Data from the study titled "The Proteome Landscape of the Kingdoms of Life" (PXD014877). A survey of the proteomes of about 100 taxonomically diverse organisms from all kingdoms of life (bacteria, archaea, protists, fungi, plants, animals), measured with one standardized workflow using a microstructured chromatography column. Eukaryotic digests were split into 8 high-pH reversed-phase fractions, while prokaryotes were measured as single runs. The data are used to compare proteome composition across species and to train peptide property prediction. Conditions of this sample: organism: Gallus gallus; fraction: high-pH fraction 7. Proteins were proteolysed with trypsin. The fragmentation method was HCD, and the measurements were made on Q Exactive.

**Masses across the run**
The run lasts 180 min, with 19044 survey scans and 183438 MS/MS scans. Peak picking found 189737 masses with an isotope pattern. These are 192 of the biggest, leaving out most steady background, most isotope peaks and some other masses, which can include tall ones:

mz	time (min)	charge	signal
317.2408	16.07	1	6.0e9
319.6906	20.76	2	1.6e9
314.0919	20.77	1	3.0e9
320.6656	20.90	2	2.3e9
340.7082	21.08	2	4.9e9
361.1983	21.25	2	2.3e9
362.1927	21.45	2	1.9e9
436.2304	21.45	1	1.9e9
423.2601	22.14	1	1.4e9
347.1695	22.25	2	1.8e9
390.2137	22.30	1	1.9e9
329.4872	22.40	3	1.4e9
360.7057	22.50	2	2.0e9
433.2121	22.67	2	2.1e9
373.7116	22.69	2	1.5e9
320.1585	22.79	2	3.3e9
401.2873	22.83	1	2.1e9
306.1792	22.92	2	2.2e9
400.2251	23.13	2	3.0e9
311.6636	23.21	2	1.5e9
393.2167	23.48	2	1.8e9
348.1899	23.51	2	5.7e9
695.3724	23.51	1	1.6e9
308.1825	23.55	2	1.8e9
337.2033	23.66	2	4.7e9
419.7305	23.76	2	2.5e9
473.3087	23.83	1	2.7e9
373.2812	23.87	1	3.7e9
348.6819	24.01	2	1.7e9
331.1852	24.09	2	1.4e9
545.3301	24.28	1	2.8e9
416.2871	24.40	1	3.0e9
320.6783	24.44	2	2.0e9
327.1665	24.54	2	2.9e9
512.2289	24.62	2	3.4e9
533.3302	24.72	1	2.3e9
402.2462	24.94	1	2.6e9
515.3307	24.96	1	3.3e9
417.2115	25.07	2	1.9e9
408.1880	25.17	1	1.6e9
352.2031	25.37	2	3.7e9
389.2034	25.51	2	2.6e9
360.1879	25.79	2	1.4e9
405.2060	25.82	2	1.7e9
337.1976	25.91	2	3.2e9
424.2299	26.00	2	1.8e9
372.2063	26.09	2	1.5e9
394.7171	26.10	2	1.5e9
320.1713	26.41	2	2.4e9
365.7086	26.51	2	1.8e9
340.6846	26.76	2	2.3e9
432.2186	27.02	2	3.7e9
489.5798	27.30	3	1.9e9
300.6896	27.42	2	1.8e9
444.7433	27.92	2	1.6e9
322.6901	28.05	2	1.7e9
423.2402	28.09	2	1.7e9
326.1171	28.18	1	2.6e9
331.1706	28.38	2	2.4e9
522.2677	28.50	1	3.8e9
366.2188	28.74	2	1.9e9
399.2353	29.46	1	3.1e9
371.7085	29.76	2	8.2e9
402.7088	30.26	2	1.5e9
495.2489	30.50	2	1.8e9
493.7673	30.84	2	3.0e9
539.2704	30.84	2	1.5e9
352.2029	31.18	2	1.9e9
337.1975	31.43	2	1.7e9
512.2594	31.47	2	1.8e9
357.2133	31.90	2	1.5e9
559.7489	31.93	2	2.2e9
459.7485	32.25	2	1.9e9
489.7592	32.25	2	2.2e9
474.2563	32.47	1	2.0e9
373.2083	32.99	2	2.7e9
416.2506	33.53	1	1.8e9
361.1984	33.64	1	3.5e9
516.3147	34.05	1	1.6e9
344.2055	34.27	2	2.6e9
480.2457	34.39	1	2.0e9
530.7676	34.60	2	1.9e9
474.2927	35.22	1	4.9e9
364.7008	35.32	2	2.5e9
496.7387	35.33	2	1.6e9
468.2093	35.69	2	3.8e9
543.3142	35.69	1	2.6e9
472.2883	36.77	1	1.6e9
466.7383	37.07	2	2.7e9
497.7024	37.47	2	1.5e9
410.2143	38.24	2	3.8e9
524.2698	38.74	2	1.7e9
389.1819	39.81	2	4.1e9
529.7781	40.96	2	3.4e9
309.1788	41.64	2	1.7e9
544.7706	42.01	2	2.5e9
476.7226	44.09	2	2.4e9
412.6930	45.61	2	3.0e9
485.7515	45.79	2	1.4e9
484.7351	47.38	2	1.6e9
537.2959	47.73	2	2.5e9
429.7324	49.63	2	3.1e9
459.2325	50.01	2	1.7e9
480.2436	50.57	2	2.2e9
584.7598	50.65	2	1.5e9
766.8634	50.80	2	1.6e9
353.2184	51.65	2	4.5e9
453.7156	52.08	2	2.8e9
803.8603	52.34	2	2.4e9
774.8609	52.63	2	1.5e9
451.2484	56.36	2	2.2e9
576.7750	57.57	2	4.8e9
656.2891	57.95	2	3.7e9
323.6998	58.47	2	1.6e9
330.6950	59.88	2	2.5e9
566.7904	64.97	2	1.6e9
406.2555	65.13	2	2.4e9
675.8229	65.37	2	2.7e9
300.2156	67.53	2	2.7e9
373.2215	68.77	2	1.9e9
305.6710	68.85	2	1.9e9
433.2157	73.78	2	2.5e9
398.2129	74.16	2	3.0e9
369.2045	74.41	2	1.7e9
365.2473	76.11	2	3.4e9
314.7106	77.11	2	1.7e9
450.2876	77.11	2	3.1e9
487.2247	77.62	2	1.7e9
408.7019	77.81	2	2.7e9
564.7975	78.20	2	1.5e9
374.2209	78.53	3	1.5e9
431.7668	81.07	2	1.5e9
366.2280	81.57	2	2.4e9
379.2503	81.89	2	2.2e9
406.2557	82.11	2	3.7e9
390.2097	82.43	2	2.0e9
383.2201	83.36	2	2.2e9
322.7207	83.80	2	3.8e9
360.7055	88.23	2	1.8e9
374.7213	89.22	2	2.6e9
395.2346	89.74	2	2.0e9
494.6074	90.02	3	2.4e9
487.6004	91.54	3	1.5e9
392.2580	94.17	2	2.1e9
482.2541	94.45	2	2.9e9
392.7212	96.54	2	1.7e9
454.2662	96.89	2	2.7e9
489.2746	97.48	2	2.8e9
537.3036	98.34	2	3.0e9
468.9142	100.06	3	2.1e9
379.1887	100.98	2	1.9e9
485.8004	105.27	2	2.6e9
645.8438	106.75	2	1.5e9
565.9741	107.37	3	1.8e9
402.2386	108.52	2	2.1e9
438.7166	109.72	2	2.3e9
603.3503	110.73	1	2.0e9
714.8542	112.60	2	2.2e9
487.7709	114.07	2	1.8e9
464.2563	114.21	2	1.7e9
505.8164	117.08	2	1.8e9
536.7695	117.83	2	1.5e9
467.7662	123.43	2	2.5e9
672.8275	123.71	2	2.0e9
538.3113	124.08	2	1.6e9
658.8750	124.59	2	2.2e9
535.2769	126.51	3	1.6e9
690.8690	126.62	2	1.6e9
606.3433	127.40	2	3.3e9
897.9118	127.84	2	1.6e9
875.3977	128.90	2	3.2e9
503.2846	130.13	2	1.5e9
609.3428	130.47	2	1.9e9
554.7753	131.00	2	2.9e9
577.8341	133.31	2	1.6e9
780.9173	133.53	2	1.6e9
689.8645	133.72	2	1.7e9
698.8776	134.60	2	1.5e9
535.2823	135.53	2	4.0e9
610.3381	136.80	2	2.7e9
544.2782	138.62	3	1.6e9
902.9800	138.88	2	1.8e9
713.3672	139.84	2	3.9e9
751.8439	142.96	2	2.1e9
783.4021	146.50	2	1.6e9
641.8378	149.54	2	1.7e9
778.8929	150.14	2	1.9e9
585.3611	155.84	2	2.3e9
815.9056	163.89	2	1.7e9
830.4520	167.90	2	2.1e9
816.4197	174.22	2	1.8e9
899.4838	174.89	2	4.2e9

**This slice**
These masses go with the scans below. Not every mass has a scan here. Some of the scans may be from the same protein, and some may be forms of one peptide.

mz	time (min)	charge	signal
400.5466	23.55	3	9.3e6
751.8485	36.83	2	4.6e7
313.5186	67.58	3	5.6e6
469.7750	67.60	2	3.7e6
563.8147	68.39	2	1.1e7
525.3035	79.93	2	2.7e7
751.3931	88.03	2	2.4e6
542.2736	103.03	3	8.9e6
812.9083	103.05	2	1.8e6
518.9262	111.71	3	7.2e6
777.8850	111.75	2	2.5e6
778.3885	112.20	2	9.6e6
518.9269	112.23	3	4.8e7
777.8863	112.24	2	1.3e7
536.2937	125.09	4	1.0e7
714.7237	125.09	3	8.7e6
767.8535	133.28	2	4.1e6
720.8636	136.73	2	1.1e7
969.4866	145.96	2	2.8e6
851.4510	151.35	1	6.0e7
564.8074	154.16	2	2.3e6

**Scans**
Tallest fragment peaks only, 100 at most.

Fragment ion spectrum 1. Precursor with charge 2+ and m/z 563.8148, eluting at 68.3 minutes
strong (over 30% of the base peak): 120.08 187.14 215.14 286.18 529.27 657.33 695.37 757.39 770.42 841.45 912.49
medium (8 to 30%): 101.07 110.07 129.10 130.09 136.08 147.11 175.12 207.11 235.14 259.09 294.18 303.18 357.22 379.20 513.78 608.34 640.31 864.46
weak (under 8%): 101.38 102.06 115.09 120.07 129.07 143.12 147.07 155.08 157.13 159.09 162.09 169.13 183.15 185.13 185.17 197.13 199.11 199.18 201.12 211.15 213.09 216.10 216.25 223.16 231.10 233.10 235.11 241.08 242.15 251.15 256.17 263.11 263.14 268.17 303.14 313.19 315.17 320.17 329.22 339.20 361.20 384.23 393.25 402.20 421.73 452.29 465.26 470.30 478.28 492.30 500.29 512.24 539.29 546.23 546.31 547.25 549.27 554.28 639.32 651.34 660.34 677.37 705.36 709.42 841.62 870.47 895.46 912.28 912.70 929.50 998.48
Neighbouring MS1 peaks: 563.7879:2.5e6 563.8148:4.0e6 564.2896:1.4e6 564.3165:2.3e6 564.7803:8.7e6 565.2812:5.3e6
Possible sequences:
* TLAALQPEQR (prob. 0.99)
Protein: Delta-1-pyrroline-5-carboxylate synthase (ALDH18A1, A0A8V0X9K4)
Peak annotations: 101.07 is imm. Q; 102.06 is imm. E; 157.13 is internal-LA-CO; 175.12 is y1; 185.13 is internal-LA; 187.14 is a2; 197.13 is b2-H2O; 215.14 is b2; 242.15 is internal-LQ; 256.17 is internal-LAA; 268.17 is b3-H2O; 286.18 is b3; 303.18 is y2; 313.19 is internal-ALQ; 320.17 is y5-H2O²⁺; 329.22 is a4; 339.20 is b4-H2O; 357.22 is b4; 452.29 is b5-H2O; 470.30 is b5; 512.24 is y4-NH3; 529.27 is y4; 639.32 is y5-H2O; 640.31 is y5-NH3; 657.33 is y5; 770.42 is y6; 841.45 is y7; 895.46 is y8-NH3; 912.49 is y8

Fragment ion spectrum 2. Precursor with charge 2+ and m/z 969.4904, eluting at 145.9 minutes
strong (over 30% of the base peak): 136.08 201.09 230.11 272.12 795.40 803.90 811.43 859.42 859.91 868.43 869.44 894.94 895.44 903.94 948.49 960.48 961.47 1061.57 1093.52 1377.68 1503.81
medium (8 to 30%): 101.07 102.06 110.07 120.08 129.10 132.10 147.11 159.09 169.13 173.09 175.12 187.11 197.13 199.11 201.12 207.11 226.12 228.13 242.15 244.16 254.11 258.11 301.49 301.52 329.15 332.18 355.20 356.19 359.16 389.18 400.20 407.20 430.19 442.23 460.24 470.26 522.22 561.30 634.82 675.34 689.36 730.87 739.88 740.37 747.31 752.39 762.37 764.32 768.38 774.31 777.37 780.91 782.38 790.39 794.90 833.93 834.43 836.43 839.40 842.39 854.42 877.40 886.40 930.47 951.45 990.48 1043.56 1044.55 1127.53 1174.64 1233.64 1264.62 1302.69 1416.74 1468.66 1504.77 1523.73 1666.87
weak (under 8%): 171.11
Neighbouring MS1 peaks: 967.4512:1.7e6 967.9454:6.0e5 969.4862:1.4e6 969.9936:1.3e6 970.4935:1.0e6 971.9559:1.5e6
Possible sequences:
* EAAYSNQILHHLTQEAL (prob. 0.98)
Protein: Delta-1-pyrroline-5-carboxylate synthase (ALDH18A1, A0A8V0X9K4)
Peak annotations: 101.07 is imm. Q; 102.06 is a1; 110.07 is imm. H; 132.10 is y1; 136.08 is imm. Y; 173.09 is a2; 201.09 is b2; 230.11 is internal-TQ; 242.15 is internal-QI; 254.11 is b3-H2O; 258.11 is internal-QE; 272.12 is b3; 329.15 is internal-QEA; 332.18 is y3; 356.19 is internal-NQI; 430.19 is internal-TQEA; 442.23 is y4-H2O; 460.24 is y4; 522.22 is b5; 689.36 is b12²⁺; 730.87 is b13-H2O²⁺; 739.88 is b13²⁺; 752.39 is y13²⁺; 764.32 is b7; 794.90 is b14-H2O²⁺; 795.40 is b14-NH3²⁺; 803.90 is b14²⁺; 811.43 is y7; 833.93 is y14²⁺; 834.43 is y14²⁺ iso1; 859.42 is b15-H2O²⁺; 859.91 is b15-NH3²⁺; 868.43 is b15²⁺; 869.44 is y15²⁺; 877.40 is b8; 894.94 is b16-H2O²⁺; 895.44 is b16-NH3²⁺; 903.94 is b16²⁺; 930.47 is y8-H2O; 948.49 is y8; 960.48 is p-H2O²⁺; 990.48 is b9; 1043.56 is y9-H2O; 1044.55 is y9-NH3; 1061.57 is y9; 1127.53 is b10; 1174.64 is y10; 1264.62 is b11; 1377.68 is b12; 1416.74 is y12; 1503.81 is y13; 1666.87 is y14

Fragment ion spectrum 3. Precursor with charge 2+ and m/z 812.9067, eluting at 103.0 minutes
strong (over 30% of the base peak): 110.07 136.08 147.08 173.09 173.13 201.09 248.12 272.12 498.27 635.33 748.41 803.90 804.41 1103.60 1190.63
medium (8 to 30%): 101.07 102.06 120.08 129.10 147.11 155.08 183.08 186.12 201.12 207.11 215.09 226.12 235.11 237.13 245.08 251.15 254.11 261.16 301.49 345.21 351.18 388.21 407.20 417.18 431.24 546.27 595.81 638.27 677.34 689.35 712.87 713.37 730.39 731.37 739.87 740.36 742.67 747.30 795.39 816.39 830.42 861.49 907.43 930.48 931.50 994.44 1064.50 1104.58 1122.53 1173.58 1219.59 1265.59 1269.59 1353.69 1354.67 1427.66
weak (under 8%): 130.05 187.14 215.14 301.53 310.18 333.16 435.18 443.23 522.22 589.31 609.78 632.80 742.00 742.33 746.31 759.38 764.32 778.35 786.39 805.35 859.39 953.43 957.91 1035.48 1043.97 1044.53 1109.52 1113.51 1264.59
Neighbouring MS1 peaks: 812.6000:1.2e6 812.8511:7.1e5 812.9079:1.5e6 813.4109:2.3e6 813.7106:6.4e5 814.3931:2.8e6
Compared with scan 2, the neutral mass is about 313.17 Da lighter. The peaks in common include scan 2's b2, b3, b5, b7, b12²⁺ and b13²⁺. Shifted by that mass: scan 2's y4 to 147.08 (y1 here), y7 to 498.27 (y4 here), y8 to 635.33 (y5 here), y9 to 748.41 (y6 here), y10 to 861.49 (y7 here).
Possible sequences:
* EAAYSNQILHHLTQ (prob. 0.99)
Protein: Delta-1-pyrroline-5-carboxylate synthase (ALDH18A1, A0A8V0X9K4)
Peak annotations: 101.07 is imm. Q; 102.06 is a1; 110.07 is imm. H; 130.05 is y1-NH3; 136.08 is imm. Y; 147.08 is y1; 173.09 is a2; 183.08 is b2-H2O; 187.14 is internal-LT-CO; 201.09 is b2; 207.11 is internal-AY-CO; 215.14 is internal-LT; 235.11 is internal-AY; 248.12 is y2; 251.15 is internal-LH; 254.11 is b3-H2O; 272.12 is b3; 388.21 is internal-LHH; 417.18 is b4-H2O; 435.18 is b4; 443.23 is internal-SNQI; 498.27 is y4; 522.22 is b5; 595.81 is y10²⁺; 632.80 is b11²⁺; 635.33 is y5; 677.34 is y11²⁺; 689.35 is b12²⁺; 712.87 is y12²⁺; 713.37 is y12²⁺ iso1; 730.39 is y6-H2O; 731.37 is y6-NH3; 739.87 is b13²⁺; 746.31 is b7-H2O; 747.30 is b7-NH3; 748.41 is y6; 764.32 is b7; 803.90 is p-H2O²⁺; 804.41 is p-NH3²⁺; 859.39 is b8-H2O; 861.49 is y7; 1103.60 is y9; 1109.52 is b10-H2O; 1190.63 is y10; 1264.59 is b11; 1353.69 is y11

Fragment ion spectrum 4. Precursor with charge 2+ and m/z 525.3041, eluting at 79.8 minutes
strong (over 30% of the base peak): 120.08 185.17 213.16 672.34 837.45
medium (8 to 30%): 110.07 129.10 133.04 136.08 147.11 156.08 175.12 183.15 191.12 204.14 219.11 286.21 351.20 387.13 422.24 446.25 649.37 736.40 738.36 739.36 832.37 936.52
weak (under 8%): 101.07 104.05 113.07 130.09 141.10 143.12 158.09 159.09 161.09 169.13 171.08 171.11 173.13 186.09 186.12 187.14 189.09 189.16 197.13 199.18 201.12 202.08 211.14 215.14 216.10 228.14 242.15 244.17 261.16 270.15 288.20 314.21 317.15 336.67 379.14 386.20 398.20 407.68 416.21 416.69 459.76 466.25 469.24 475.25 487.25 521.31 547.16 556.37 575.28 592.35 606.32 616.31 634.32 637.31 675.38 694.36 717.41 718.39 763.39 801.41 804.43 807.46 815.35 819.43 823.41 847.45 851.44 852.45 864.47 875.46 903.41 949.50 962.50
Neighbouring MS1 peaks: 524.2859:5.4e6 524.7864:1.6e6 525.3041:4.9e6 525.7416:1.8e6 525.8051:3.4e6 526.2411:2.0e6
Possible sequences:
* IVTSGAVAFGK (prob. 0.70)
* LVTSGAVAFGK (prob. 0.30)
I/L variants: identical fragment masses.
Protein: Delta-1-pyrroline-5-carboxylate synthase (ALDH18A1, A0A8V0X9K4)
Peak annotations (best match): 120.08 is imm. F; 129.10 is y1-H2O; 130.09 is y1-NH3; 143.12 is internal-AV-CO; 147.11 is y1; 161.09 is internal-TS-CO; 171.08 is internal-TS-H2O; 171.11 is internal-AV; 173.13 is internal-VT-CO; 185.17 is a2; 186.12 is y2-H2O; 189.09 is internal-TS; 191.12 is internal-AF-CO; 201.12 is internal-VT; 204.14 is y2; 213.16 is b2; 216.10 is internal-SGA; 219.11 is internal-AF; 228.14 is internal-GAV; 242.15 is internal-AVA; 261.16 is y5²⁺; 286.21 is a3; 314.21 is b3; 317.15 is internal-TSGA; 351.20 is y3; 422.24 is y4; 459.76 is y10-H2O²⁺; 521.31 is y5; 592.35 is y6; 649.37 is y7; 718.39 is y8-H2O; 736.40 is y8; 819.43 is y9-H2O; 837.45 is y9; 936.52 is y10

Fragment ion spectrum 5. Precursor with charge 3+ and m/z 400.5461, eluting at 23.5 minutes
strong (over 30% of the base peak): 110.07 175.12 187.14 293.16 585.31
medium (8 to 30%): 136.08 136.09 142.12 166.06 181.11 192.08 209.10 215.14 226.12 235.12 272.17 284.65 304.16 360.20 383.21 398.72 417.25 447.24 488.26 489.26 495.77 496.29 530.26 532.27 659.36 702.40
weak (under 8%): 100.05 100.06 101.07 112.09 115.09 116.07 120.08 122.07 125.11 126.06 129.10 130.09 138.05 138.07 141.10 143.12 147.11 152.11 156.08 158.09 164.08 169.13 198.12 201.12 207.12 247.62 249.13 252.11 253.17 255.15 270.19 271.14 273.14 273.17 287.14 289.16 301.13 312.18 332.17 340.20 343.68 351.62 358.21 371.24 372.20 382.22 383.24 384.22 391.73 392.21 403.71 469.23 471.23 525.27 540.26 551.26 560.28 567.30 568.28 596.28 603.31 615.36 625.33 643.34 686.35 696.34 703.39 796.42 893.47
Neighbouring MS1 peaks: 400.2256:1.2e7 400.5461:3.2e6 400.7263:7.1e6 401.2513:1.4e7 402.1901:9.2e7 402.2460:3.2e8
Possible sequences:
* AHPPHYIAHR picked at isotope +1 (prob. 0.99)
Protein: Mitochondrial ribosomal protein S24 (MRPS24, A0A8V0X4H9)
Peak annotations: 110.07 is imm. H; 112.09 is imm. R-NH3; 136.08 is imm. Y; 158.09 is y1-NH3; 175.12 is y1; 181.11 is a2; 209.10 is b2; 312.18 is y2; 332.17 is internal-HPP; 383.21 is y3; 398.72 is y6²⁺; 447.24 is y7²⁺; 469.23 is internal-HPPH; 495.77 is y8²⁺; 496.29 is y4; 540.26 is b5; 659.36 is y5; 796.42 is y6; 893.47 is y7

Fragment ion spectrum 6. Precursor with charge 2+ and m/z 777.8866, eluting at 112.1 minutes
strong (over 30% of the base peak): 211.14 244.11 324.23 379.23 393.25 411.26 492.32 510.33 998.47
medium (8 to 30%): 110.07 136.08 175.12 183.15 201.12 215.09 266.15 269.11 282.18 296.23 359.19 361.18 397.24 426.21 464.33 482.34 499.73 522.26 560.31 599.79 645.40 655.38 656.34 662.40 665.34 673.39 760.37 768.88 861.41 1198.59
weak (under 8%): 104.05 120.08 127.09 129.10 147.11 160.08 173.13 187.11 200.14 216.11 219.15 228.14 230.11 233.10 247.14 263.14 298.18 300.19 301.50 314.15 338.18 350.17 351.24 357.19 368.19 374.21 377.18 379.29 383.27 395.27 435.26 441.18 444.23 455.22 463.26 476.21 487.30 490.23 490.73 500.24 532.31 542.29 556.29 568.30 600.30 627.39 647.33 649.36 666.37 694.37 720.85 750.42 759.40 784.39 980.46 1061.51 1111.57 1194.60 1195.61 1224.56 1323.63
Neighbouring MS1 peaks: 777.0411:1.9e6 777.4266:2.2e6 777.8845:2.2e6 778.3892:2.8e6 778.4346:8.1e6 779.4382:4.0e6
Possible sequences:
* GWLSLHTGNLDGER (prob. 0.99)
Protein: Mitochondrial ribosomal protein S24 (MRPS24, A0A8V0X4H9)
Peak annotations: 110.07 is imm. H; 175.12 is y1; 216.11 is a2; 244.11 is b2; 338.18 is internal-SLH; 357.19 is b3; 361.18 is y3; 426.21 is b4-H2O; 444.23 is b4; 476.21 is y4; 490.73 is y9-H2O²⁺; 499.73 is y9²⁺; 599.79 is y11²⁺; 647.33 is y12-H2O²⁺; 656.34 is y12²⁺; 666.37 is a6; 694.37 is b6; 760.37 is y7; 768.88 is p-H2O²⁺; 861.41 is y8; 980.46 is y9-H2O; 998.47 is y9; 1111.57 is y10; 1194.60 is b11; 1198.59 is y11

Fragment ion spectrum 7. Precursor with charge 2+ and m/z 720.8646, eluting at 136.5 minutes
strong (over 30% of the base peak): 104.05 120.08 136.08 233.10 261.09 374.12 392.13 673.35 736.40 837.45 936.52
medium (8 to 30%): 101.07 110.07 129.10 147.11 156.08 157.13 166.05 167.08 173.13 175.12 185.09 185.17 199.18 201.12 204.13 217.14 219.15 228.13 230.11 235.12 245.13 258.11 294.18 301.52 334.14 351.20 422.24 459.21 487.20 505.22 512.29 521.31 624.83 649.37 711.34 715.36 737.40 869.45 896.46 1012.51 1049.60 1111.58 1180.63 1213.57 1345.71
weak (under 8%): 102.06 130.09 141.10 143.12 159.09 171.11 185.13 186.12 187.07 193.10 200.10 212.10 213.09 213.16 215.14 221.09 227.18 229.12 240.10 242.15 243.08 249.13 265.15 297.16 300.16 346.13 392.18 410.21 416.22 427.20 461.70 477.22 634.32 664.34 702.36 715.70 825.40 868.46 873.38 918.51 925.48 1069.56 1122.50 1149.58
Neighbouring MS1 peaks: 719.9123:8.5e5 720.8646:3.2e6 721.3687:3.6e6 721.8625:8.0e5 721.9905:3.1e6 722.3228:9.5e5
Possible sequences:
* EMMIVTSGAVAFGK (prob. 0.65)
* EMMLVTSGAVAFGK (prob. 0.30)
I/L variants: identical fragment masses.
Protein: Delta-1-pyrroline-5-carboxylate synthase (ALDH18A1, A0A8V0X9K4)
Peak annotations (best match): 102.06 is a1; 104.05 is imm. M; 120.08 is imm. F; 129.10 is y1-H2O; 130.09 is y1-NH3; 143.12 is internal-AV-CO; 147.11 is y1; 171.11 is internal-AV; 173.13 is internal-VT-CO; 185.17 is internal-IV-CO; 186.12 is y2-H2O; 201.12 is internal-VT; 204.13 is y2; 213.16 is internal-IV; 217.14 is internal-MI-CO; 228.13 is internal-GAV; 233.10 is a2; 242.15 is internal-AVA; 243.08 is b2-H2O; 245.13 is internal-MI; 261.09 is b2; 351.20 is y3; 374.12 is b3-H2O; 392.13 is b3; 422.24 is y4; 477.22 is a4; 487.20 is b4-H2O; 505.22 is b4; 521.31 is y5; 649.37 is y7; 736.40 is y8; 837.45 is y9; 918.51 is y10-H2O; 936.52 is y10; 1049.60 is y11; 1180.63 is y12

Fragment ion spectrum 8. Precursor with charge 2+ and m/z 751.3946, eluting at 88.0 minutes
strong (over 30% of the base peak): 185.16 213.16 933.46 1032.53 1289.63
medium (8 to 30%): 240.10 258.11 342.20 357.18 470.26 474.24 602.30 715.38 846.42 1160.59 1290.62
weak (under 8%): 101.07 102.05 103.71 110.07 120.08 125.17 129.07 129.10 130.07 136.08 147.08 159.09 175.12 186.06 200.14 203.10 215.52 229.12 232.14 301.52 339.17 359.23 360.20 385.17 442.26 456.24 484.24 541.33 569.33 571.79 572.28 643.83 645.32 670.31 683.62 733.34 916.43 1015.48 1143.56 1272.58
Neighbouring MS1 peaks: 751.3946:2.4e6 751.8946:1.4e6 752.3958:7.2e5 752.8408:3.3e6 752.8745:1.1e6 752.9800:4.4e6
Possible sequences:
* IVEQVSMLQNQGR (prob. 0.99)
Protein: Delta-1-pyrroline-5-carboxylate synthase (ALDH18A1, A0A8V0X9K4)
Peak annotations: 101.07 is imm. Q; 102.05 is imm. E; 175.12 is y1; 185.16 is a2; 213.16 is b2; 229.12 is internal-VE; 232.14 is y2; 240.10 is internal-EQ-H2O; 258.11 is internal-EQ; 339.17 is internal-VEQ-H2O; 342.20 is b3; 357.18 is internal-VEQ; 360.20 is y3; 442.26 is a4; 456.24 is internal-VEQV; 470.26 is b4; 474.24 is y4; 541.33 is a5; 569.33 is b5; 571.79 is y10-H2O²⁺; 572.28 is y10-NH3²⁺; 602.30 is y5; 645.32 is y11²⁺; 715.38 is y6; 846.42 is y7; 916.43 is y8-NH3; 933.46 is y8; 1032.53 is y9; 1143.56 is y10-NH3; 1160.59 is y10; 1289.63 is y11

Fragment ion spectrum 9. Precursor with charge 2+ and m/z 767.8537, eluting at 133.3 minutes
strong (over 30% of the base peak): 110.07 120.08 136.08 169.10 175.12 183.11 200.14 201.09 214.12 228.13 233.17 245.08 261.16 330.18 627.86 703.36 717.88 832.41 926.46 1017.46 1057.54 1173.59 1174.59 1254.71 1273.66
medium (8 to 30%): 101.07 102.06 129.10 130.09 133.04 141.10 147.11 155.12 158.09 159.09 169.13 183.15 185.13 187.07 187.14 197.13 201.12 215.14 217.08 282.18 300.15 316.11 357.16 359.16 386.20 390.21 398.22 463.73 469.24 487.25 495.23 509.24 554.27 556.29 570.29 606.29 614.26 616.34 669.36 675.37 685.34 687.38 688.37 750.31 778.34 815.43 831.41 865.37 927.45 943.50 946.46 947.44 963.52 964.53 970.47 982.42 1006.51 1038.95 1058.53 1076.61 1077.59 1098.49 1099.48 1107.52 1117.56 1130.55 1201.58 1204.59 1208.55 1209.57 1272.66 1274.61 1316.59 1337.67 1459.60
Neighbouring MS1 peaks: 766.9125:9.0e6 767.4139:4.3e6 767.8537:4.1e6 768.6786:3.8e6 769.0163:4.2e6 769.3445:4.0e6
Possible sequences:
* FLHGTFPGC[Carbamidomethyl]LADEA (prob. 0.99)
Protein: Mitochondrial ribosomal protein S24 (MRPS24, A0A8V0X4H9)
Peak annotations: 102.06 is imm. E; 110.07 is imm. H; 120.08 is imm. F; 133.04 is imm. C(cam); 201.09 is y2-H2O; 233.17 is a2; 261.16 is b2; 300.15 is internal-LAD; 316.11 is y3-H2O; 398.22 is b3; 509.24 is b9²⁺; 556.29 is b5; 614.26 is internal-PGC[Carbamidomethyl]LAD; 685.34 is b6-H2O; 703.36 is b6; 1017.46 is b9; 1130.55 is b10; 1173.59 is a11; 1201.58 is b11; 1316.59 is b12

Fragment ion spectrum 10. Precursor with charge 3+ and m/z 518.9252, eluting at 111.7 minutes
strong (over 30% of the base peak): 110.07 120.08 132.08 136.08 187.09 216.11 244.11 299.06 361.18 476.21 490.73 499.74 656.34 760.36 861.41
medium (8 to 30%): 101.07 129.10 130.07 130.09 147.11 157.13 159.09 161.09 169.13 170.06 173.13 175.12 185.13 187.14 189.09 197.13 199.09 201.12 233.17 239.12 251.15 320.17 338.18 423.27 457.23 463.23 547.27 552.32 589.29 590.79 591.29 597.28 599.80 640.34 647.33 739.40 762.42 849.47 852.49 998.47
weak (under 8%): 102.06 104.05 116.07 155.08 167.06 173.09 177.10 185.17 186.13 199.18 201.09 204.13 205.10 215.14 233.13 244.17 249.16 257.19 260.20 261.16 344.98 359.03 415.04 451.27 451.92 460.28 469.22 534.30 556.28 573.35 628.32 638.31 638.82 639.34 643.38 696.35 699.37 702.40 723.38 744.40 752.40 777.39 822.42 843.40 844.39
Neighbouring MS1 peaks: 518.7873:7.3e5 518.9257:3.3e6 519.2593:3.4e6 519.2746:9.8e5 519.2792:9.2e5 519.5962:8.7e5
The same neutral mass as scan 6, at another charge and at about the same time. Recurring here: scan 6's y3, y4, y7, y8, y9, y9²⁺, y11²⁺ and y12²⁺.
Possible sequences:
* GWLSLHTGNLDGER (prob. 0.99)
Protein: Mitochondrial ribosomal protein S24 (MRPS24, A0A8V0X4H9)
Peak annotations: 102.06 is imm. E; 110.07 is imm. H; 159.09 is imm. W; 173.13 is internal-LS-CO; 175.12 is y1; 201.12 is internal-LS; 216.11 is a2; 239.12 is internal-HT; 244.11 is b2; 251.15 is internal-LH; 320.17 is internal-SLH-H2O; 338.18 is internal-SLH; 361.18 is y3; 451.27 is internal-LSLH; 476.21 is y4; 490.73 is y9-H2O²⁺; 499.74 is y9²⁺; 547.27 is y10-H2O²⁺; 556.28 is y10²⁺; 589.29 is y5; 590.79 is y11-H2O²⁺; 591.29 is y11-NH3²⁺; 599.80 is y11²⁺; 647.33 is y12-H2O²⁺; 656.34 is y12²⁺; 760.36 is y7; 843.40 is y8-H2O; 844.39 is y8-H2O iso1; 861.41 is y8; 998.47 is y9

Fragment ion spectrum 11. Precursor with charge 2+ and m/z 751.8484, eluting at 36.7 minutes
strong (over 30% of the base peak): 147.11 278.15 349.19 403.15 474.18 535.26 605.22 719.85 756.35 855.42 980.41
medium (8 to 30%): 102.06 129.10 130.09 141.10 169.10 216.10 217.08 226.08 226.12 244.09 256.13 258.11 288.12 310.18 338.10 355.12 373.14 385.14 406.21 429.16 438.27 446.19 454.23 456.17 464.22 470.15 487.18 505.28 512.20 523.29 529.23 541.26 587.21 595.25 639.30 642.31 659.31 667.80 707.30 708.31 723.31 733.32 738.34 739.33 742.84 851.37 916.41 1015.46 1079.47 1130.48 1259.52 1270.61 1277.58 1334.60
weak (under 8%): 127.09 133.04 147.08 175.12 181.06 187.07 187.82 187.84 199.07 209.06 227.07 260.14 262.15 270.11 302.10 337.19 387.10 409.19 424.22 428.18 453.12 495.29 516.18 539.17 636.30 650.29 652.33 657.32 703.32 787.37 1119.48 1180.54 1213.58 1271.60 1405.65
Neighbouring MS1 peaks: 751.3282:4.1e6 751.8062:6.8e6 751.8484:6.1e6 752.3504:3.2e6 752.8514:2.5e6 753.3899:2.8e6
Possible sequences:
* PAGPTVEQQGEM[Oxidation]SR (prob. 0.99)
Protein: Delta-1-pyrroline-5-carboxylate synthase (ALDH18A1, A0A8V0X9K4)
Peak annotations: 102.06 is imm. E; 141.10 is a2; 169.10 is b2; 175.12 is y1; 226.12 is b3; 256.13 is internal-GPT; 262.15 is y2; 406.21 is b5-H2O; 409.19 is y3; 424.22 is b5; 495.29 is a6; 505.28 is b6-H2O; 523.29 is b6; 595.25 is y5; 639.30 is y11²⁺; 652.33 is b7; 667.80 is y12²⁺; 703.32 is y13²⁺; 719.85 is p-CH4SO²⁺; 723.31 is y6; 742.84 is p-H2O²⁺; 787.37 is y7-CH4SO; 851.37 is y7; 916.41 is y8-CH4SO; 980.41 is y8; 1079.47 is y9; 1180.54 is y10; 1213.58 is y11-CH4SO; 1270.61 is y12-CH4SO; 1277.58 is y11; 1334.60 is y12; 1405.65 is y13

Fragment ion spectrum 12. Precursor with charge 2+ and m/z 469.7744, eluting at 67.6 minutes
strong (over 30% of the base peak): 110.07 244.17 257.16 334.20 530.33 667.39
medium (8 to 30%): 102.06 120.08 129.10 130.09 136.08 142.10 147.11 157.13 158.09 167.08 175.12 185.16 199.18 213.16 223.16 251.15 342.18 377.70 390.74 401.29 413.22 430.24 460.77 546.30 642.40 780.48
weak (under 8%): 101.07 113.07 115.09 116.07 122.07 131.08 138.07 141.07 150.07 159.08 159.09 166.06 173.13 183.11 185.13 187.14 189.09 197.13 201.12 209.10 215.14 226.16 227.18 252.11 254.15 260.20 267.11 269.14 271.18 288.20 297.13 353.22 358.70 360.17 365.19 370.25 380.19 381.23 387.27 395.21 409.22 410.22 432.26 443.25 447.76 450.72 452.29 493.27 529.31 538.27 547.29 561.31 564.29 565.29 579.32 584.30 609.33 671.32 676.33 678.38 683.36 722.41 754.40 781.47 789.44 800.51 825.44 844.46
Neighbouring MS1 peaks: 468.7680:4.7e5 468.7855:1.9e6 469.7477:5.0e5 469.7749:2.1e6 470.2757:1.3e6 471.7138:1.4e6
Possible sequences:
* GTLHELLR (prob. 0.99)
Protein: Delta-1-pyrroline-5-carboxylate synthase (ALDH18A1, A0A8V0X9K4)
Peak annotations: 102.06 is imm. E; 110.07 is imm. H; 131.08 is a2; 141.07 is b2-H2O; 158.09 is y1-NH3; 159.08 is b2; 175.12 is y1; 187.14 is internal-TL-CO; 197.13 is internal-TL-H2O; 199.18 is internal-LL-CO; 215.14 is internal-TL; 223.16 is internal-LH-CO; 227.18 is internal-LL; 244.17 is a3; 251.15 is internal-LH; 254.15 is b3-H2O; 267.11 is internal-HE; 271.18 is y2-NH3; 288.20 is y2; 334.20 is y5²⁺; 380.19 is internal-LHE; 381.23 is a4; 390.74 is y6²⁺; 401.29 is y3; 409.22 is b4; 432.26 is y7-H2O²⁺; 460.77 is p-H2O²⁺; 530.33 is y4; 538.27 is b5; 667.39 is y5; 780.48 is y6

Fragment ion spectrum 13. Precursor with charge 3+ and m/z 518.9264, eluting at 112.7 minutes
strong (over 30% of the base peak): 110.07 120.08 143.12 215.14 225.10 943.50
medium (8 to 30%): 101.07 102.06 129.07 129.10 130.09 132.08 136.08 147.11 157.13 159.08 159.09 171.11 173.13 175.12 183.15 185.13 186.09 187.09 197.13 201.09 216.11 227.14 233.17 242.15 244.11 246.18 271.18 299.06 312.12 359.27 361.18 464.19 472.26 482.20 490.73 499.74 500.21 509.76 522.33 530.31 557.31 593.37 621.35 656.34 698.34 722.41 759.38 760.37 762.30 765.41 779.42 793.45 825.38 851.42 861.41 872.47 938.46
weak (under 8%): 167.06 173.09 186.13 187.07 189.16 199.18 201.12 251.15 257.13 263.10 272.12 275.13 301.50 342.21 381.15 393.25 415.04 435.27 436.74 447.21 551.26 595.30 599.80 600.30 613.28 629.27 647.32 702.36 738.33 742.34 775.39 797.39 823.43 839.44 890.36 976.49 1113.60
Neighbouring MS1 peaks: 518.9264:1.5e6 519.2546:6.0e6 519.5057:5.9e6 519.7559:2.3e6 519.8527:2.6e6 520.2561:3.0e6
Same neutral mass as scan 6, in a different charge state. The peaks in common include that scan's b2, y1, y3, y7, y8, y9²⁺, y11²⁺ and y12²⁺.
Possible sequences:
* GWLSLHTGNLDGER (prob. 0.99)
Protein: Mitochondrial ribosomal protein S24 (MRPS24, A0A8V0X4H9)
Peak annotations: 102.06 is imm. E; 110.07 is imm. H; 159.09 is imm. W; 175.12 is y1; 216.11 is a2; 244.11 is b2; 361.18 is y3; 490.73 is y9-H2O²⁺; 499.74 is y9²⁺; 557.31 is b5; 599.80 is y11²⁺; 600.30 is y11²⁺ iso1; 656.34 is y12²⁺; 742.34 is y7-H2O; 760.37 is y7; 861.41 is y8

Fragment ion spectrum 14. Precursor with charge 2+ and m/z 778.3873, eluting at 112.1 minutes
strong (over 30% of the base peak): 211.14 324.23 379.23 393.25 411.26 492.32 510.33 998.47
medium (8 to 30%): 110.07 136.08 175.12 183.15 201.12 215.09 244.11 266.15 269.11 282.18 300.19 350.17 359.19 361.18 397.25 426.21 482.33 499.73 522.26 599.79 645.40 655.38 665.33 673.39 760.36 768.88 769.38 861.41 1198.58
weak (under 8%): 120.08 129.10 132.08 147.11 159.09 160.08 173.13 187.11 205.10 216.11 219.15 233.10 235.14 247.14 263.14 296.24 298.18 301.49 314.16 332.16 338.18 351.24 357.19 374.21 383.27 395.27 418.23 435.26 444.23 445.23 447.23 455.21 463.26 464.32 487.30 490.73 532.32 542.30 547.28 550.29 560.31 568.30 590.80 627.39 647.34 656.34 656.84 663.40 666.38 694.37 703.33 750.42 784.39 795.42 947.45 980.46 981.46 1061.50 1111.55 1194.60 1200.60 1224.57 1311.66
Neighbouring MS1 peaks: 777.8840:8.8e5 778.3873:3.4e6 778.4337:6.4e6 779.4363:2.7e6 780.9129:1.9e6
Possible sequences:
* GWLSLHTGNLDGER picked at isotope +1 (prob. 0.99)
Protein: Mitochondrial ribosomal protein S24 (MRPS24, A0A8V0X4H9)
Peak annotations: 110.07 is imm. H; 159.09 is imm. W; 175.12 is y1; 216.11 is a2; 244.11 is b2; 338.18 is internal-SLH; 357.19 is b3; 361.18 is y3; 426.21 is b4-H2O; 444.23 is b4; 490.73 is y9-H2O²⁺; 499.73 is y9²⁺; 547.28 is y10-H2O²⁺; 590.80 is y11-H2O²⁺; 599.79 is y11²⁺; 647.34 is y12-H2O²⁺; 656.34 is y12²⁺; 656.84 is y12²⁺ iso1; 666.38 is a6; 694.37 is b6; 703.33 is y6; 760.36 is y7; 768.88 is p-H2O²⁺; 769.38 is p-NH3²⁺; 795.42 is b7; 861.41 is y8; 980.46 is y9-H2O; 981.46 is y9-H2O iso1; 998.47 is y9; 1111.55 is y10; 1194.60 is b11; 1198.58 is y11; 1311.66 is y12

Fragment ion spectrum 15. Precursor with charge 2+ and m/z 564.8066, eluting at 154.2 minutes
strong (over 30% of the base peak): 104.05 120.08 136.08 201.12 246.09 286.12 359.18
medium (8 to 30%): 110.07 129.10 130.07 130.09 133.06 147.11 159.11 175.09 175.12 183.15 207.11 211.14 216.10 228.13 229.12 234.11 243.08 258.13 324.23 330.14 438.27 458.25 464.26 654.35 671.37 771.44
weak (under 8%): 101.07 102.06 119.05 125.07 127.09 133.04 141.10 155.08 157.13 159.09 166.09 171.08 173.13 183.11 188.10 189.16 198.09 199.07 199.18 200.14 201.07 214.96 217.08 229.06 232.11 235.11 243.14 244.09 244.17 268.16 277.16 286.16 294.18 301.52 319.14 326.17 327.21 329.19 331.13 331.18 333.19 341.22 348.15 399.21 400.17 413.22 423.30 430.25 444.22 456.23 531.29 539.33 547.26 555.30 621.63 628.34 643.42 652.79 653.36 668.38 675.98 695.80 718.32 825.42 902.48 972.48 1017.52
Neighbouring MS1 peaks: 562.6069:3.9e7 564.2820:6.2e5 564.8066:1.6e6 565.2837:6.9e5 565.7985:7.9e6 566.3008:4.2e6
Possible sequences:
* MNIVPIINTN (prob. 0.99)
Protein: Delta-1-pyrroline-5-carboxylate synthase (ALDH18A1, A0A8V0X9K4)
Peak annotations: 104.05 is imm. M; 133.06 is y1; 216.10 is y2-H2O; 217.08 is y2-NH3; 229.06 is b2-NH3; 234.11 is y2; 246.09 is b2; 324.23 is internal-PII; 327.21 is internal-NIV; 329.19 is internal-INT; 330.14 is y3-H2O; 331.13 is y3-NH3; 331.18 is a3; 341.22 is internal-IIN; 348.15 is y3; 359.18 is b3; 423.30 is internal-IVPI; 430.25 is a4; 438.27 is internal-PIIN; 458.25 is b4; 555.30 is b5; 653.36 is y6-H2O; 654.35 is y6-NH3; 668.38 is b6; 671.37 is y6

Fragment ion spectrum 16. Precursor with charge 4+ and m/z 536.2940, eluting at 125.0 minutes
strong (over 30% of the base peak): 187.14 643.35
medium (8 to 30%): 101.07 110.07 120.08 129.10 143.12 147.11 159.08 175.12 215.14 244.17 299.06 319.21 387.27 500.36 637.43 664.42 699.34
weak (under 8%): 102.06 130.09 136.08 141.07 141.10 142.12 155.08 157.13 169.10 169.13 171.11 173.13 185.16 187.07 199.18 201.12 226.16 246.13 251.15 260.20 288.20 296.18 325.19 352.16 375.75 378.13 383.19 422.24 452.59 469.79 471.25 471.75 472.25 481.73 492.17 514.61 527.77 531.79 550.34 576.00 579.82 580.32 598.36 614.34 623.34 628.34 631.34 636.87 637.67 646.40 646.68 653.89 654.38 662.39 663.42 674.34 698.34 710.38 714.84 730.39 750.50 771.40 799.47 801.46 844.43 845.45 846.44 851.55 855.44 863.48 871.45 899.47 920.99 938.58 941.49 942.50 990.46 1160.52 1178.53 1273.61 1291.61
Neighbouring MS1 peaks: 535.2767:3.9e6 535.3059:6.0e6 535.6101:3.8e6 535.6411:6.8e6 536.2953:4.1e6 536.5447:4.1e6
Possible sequences:
* TLADYNIQRESTLHLVLR (prob. 0.90)
Protein: Ubiquitin (UBQ11, O49976, Arabidopsis thaliana)
Peak annotations: 101.07 is imm. Q; 102.06 is imm. E; 110.07 is imm. H; 136.08 is imm. Y; 159.08 is internal-AD-CO; 175.12 is y1; 187.07 is internal-AD; 187.14 is a2; 215.14 is b2; 251.15 is internal-LH; 288.20 is y2; 319.21 is y5²⁺; 375.75 is y6²⁺; 383.19 is b4-H2O; 387.27 is y3; 469.79 is y8²⁺; 500.36 is y4; 531.79 is p-H2O⁴⁺; 643.35 is y16³⁺; 750.50 is y6; 851.55 is y7; 938.58 is y8; 1273.61 is b11-H2O
Likely interfering peptide: KLPPGGIPGIDLSDPK, 3+, precursor 535.31. Ions: 147.11 is y1; 244.17 is y2; 550.34 is b6; 663.42 is b7; 674.34 is y6; 941.49 is y9

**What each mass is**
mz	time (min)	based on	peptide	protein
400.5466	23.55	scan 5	AHPPHYIAHR picked at isotope +1	MRPS24
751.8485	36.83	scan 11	PAGPTVEQQGEM[Oxidation]SR	ALDH18A1
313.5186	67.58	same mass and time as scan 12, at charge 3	GTLHELLR	ALDH18A1
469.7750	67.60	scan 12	GTLHELLR	ALDH18A1
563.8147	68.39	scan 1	TLAALQPEQR	ALDH18A1
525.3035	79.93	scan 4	IVTSGAVAFGK (I or L uncertain)	ALDH18A1
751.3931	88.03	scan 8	IVEQVSMLQNQGR	ALDH18A1
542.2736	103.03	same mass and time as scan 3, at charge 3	EAAYSNQILHHLTQ	ALDH18A1
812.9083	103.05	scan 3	EAAYSNQILHHLTQ	ALDH18A1
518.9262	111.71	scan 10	GWLSLHTGNLDGER	MRPS24
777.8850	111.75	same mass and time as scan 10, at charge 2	GWLSLHTGNLDGER	MRPS24
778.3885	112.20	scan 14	GWLSLHTGNLDGER picked at isotope +1	MRPS24
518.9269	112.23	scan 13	GWLSLHTGNLDGER	MRPS24
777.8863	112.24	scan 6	GWLSLHTGNLDGER	MRPS24
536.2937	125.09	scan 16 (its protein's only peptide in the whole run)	TLADYNIQRESTLHLVLR	UBQ11 (rests on one peptide)
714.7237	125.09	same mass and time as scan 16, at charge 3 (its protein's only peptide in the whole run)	TLADYNIQRESTLHLVLR	UBQ11 (rests on one peptide)
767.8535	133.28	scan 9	FLHGTFPGC[Carbamidomethyl]LADEA	MRPS24
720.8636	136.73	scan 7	EMMIVTSGAVAFGK (I or L uncertain)	ALDH18A1
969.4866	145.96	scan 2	EAAYSNQILHHLTQEAL	ALDH18A1
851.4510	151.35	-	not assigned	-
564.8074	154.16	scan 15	MNIVPIINTN	ALDH18A1

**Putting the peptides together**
- Scans 1, 2, 3, 4, 7, 8, 11, 12 and 15: 9 peptides of Delta-1-pyrroline-5-carboxylate synthase (ALDH18A1, A0A8V0X9K4). These scans cover residues 103-129, 210-227, 363-376, 381-390 and 515-531 of its 822 residues.
- Scans 5, 6, 9, 10, 13 and 14: 3 peptides of Mitochondrial ribosomal protein S24 (MRPS24, A0A8V0X4H9). These scans cover residues 92-101, 103-116 and 131-144 of its 203 residues.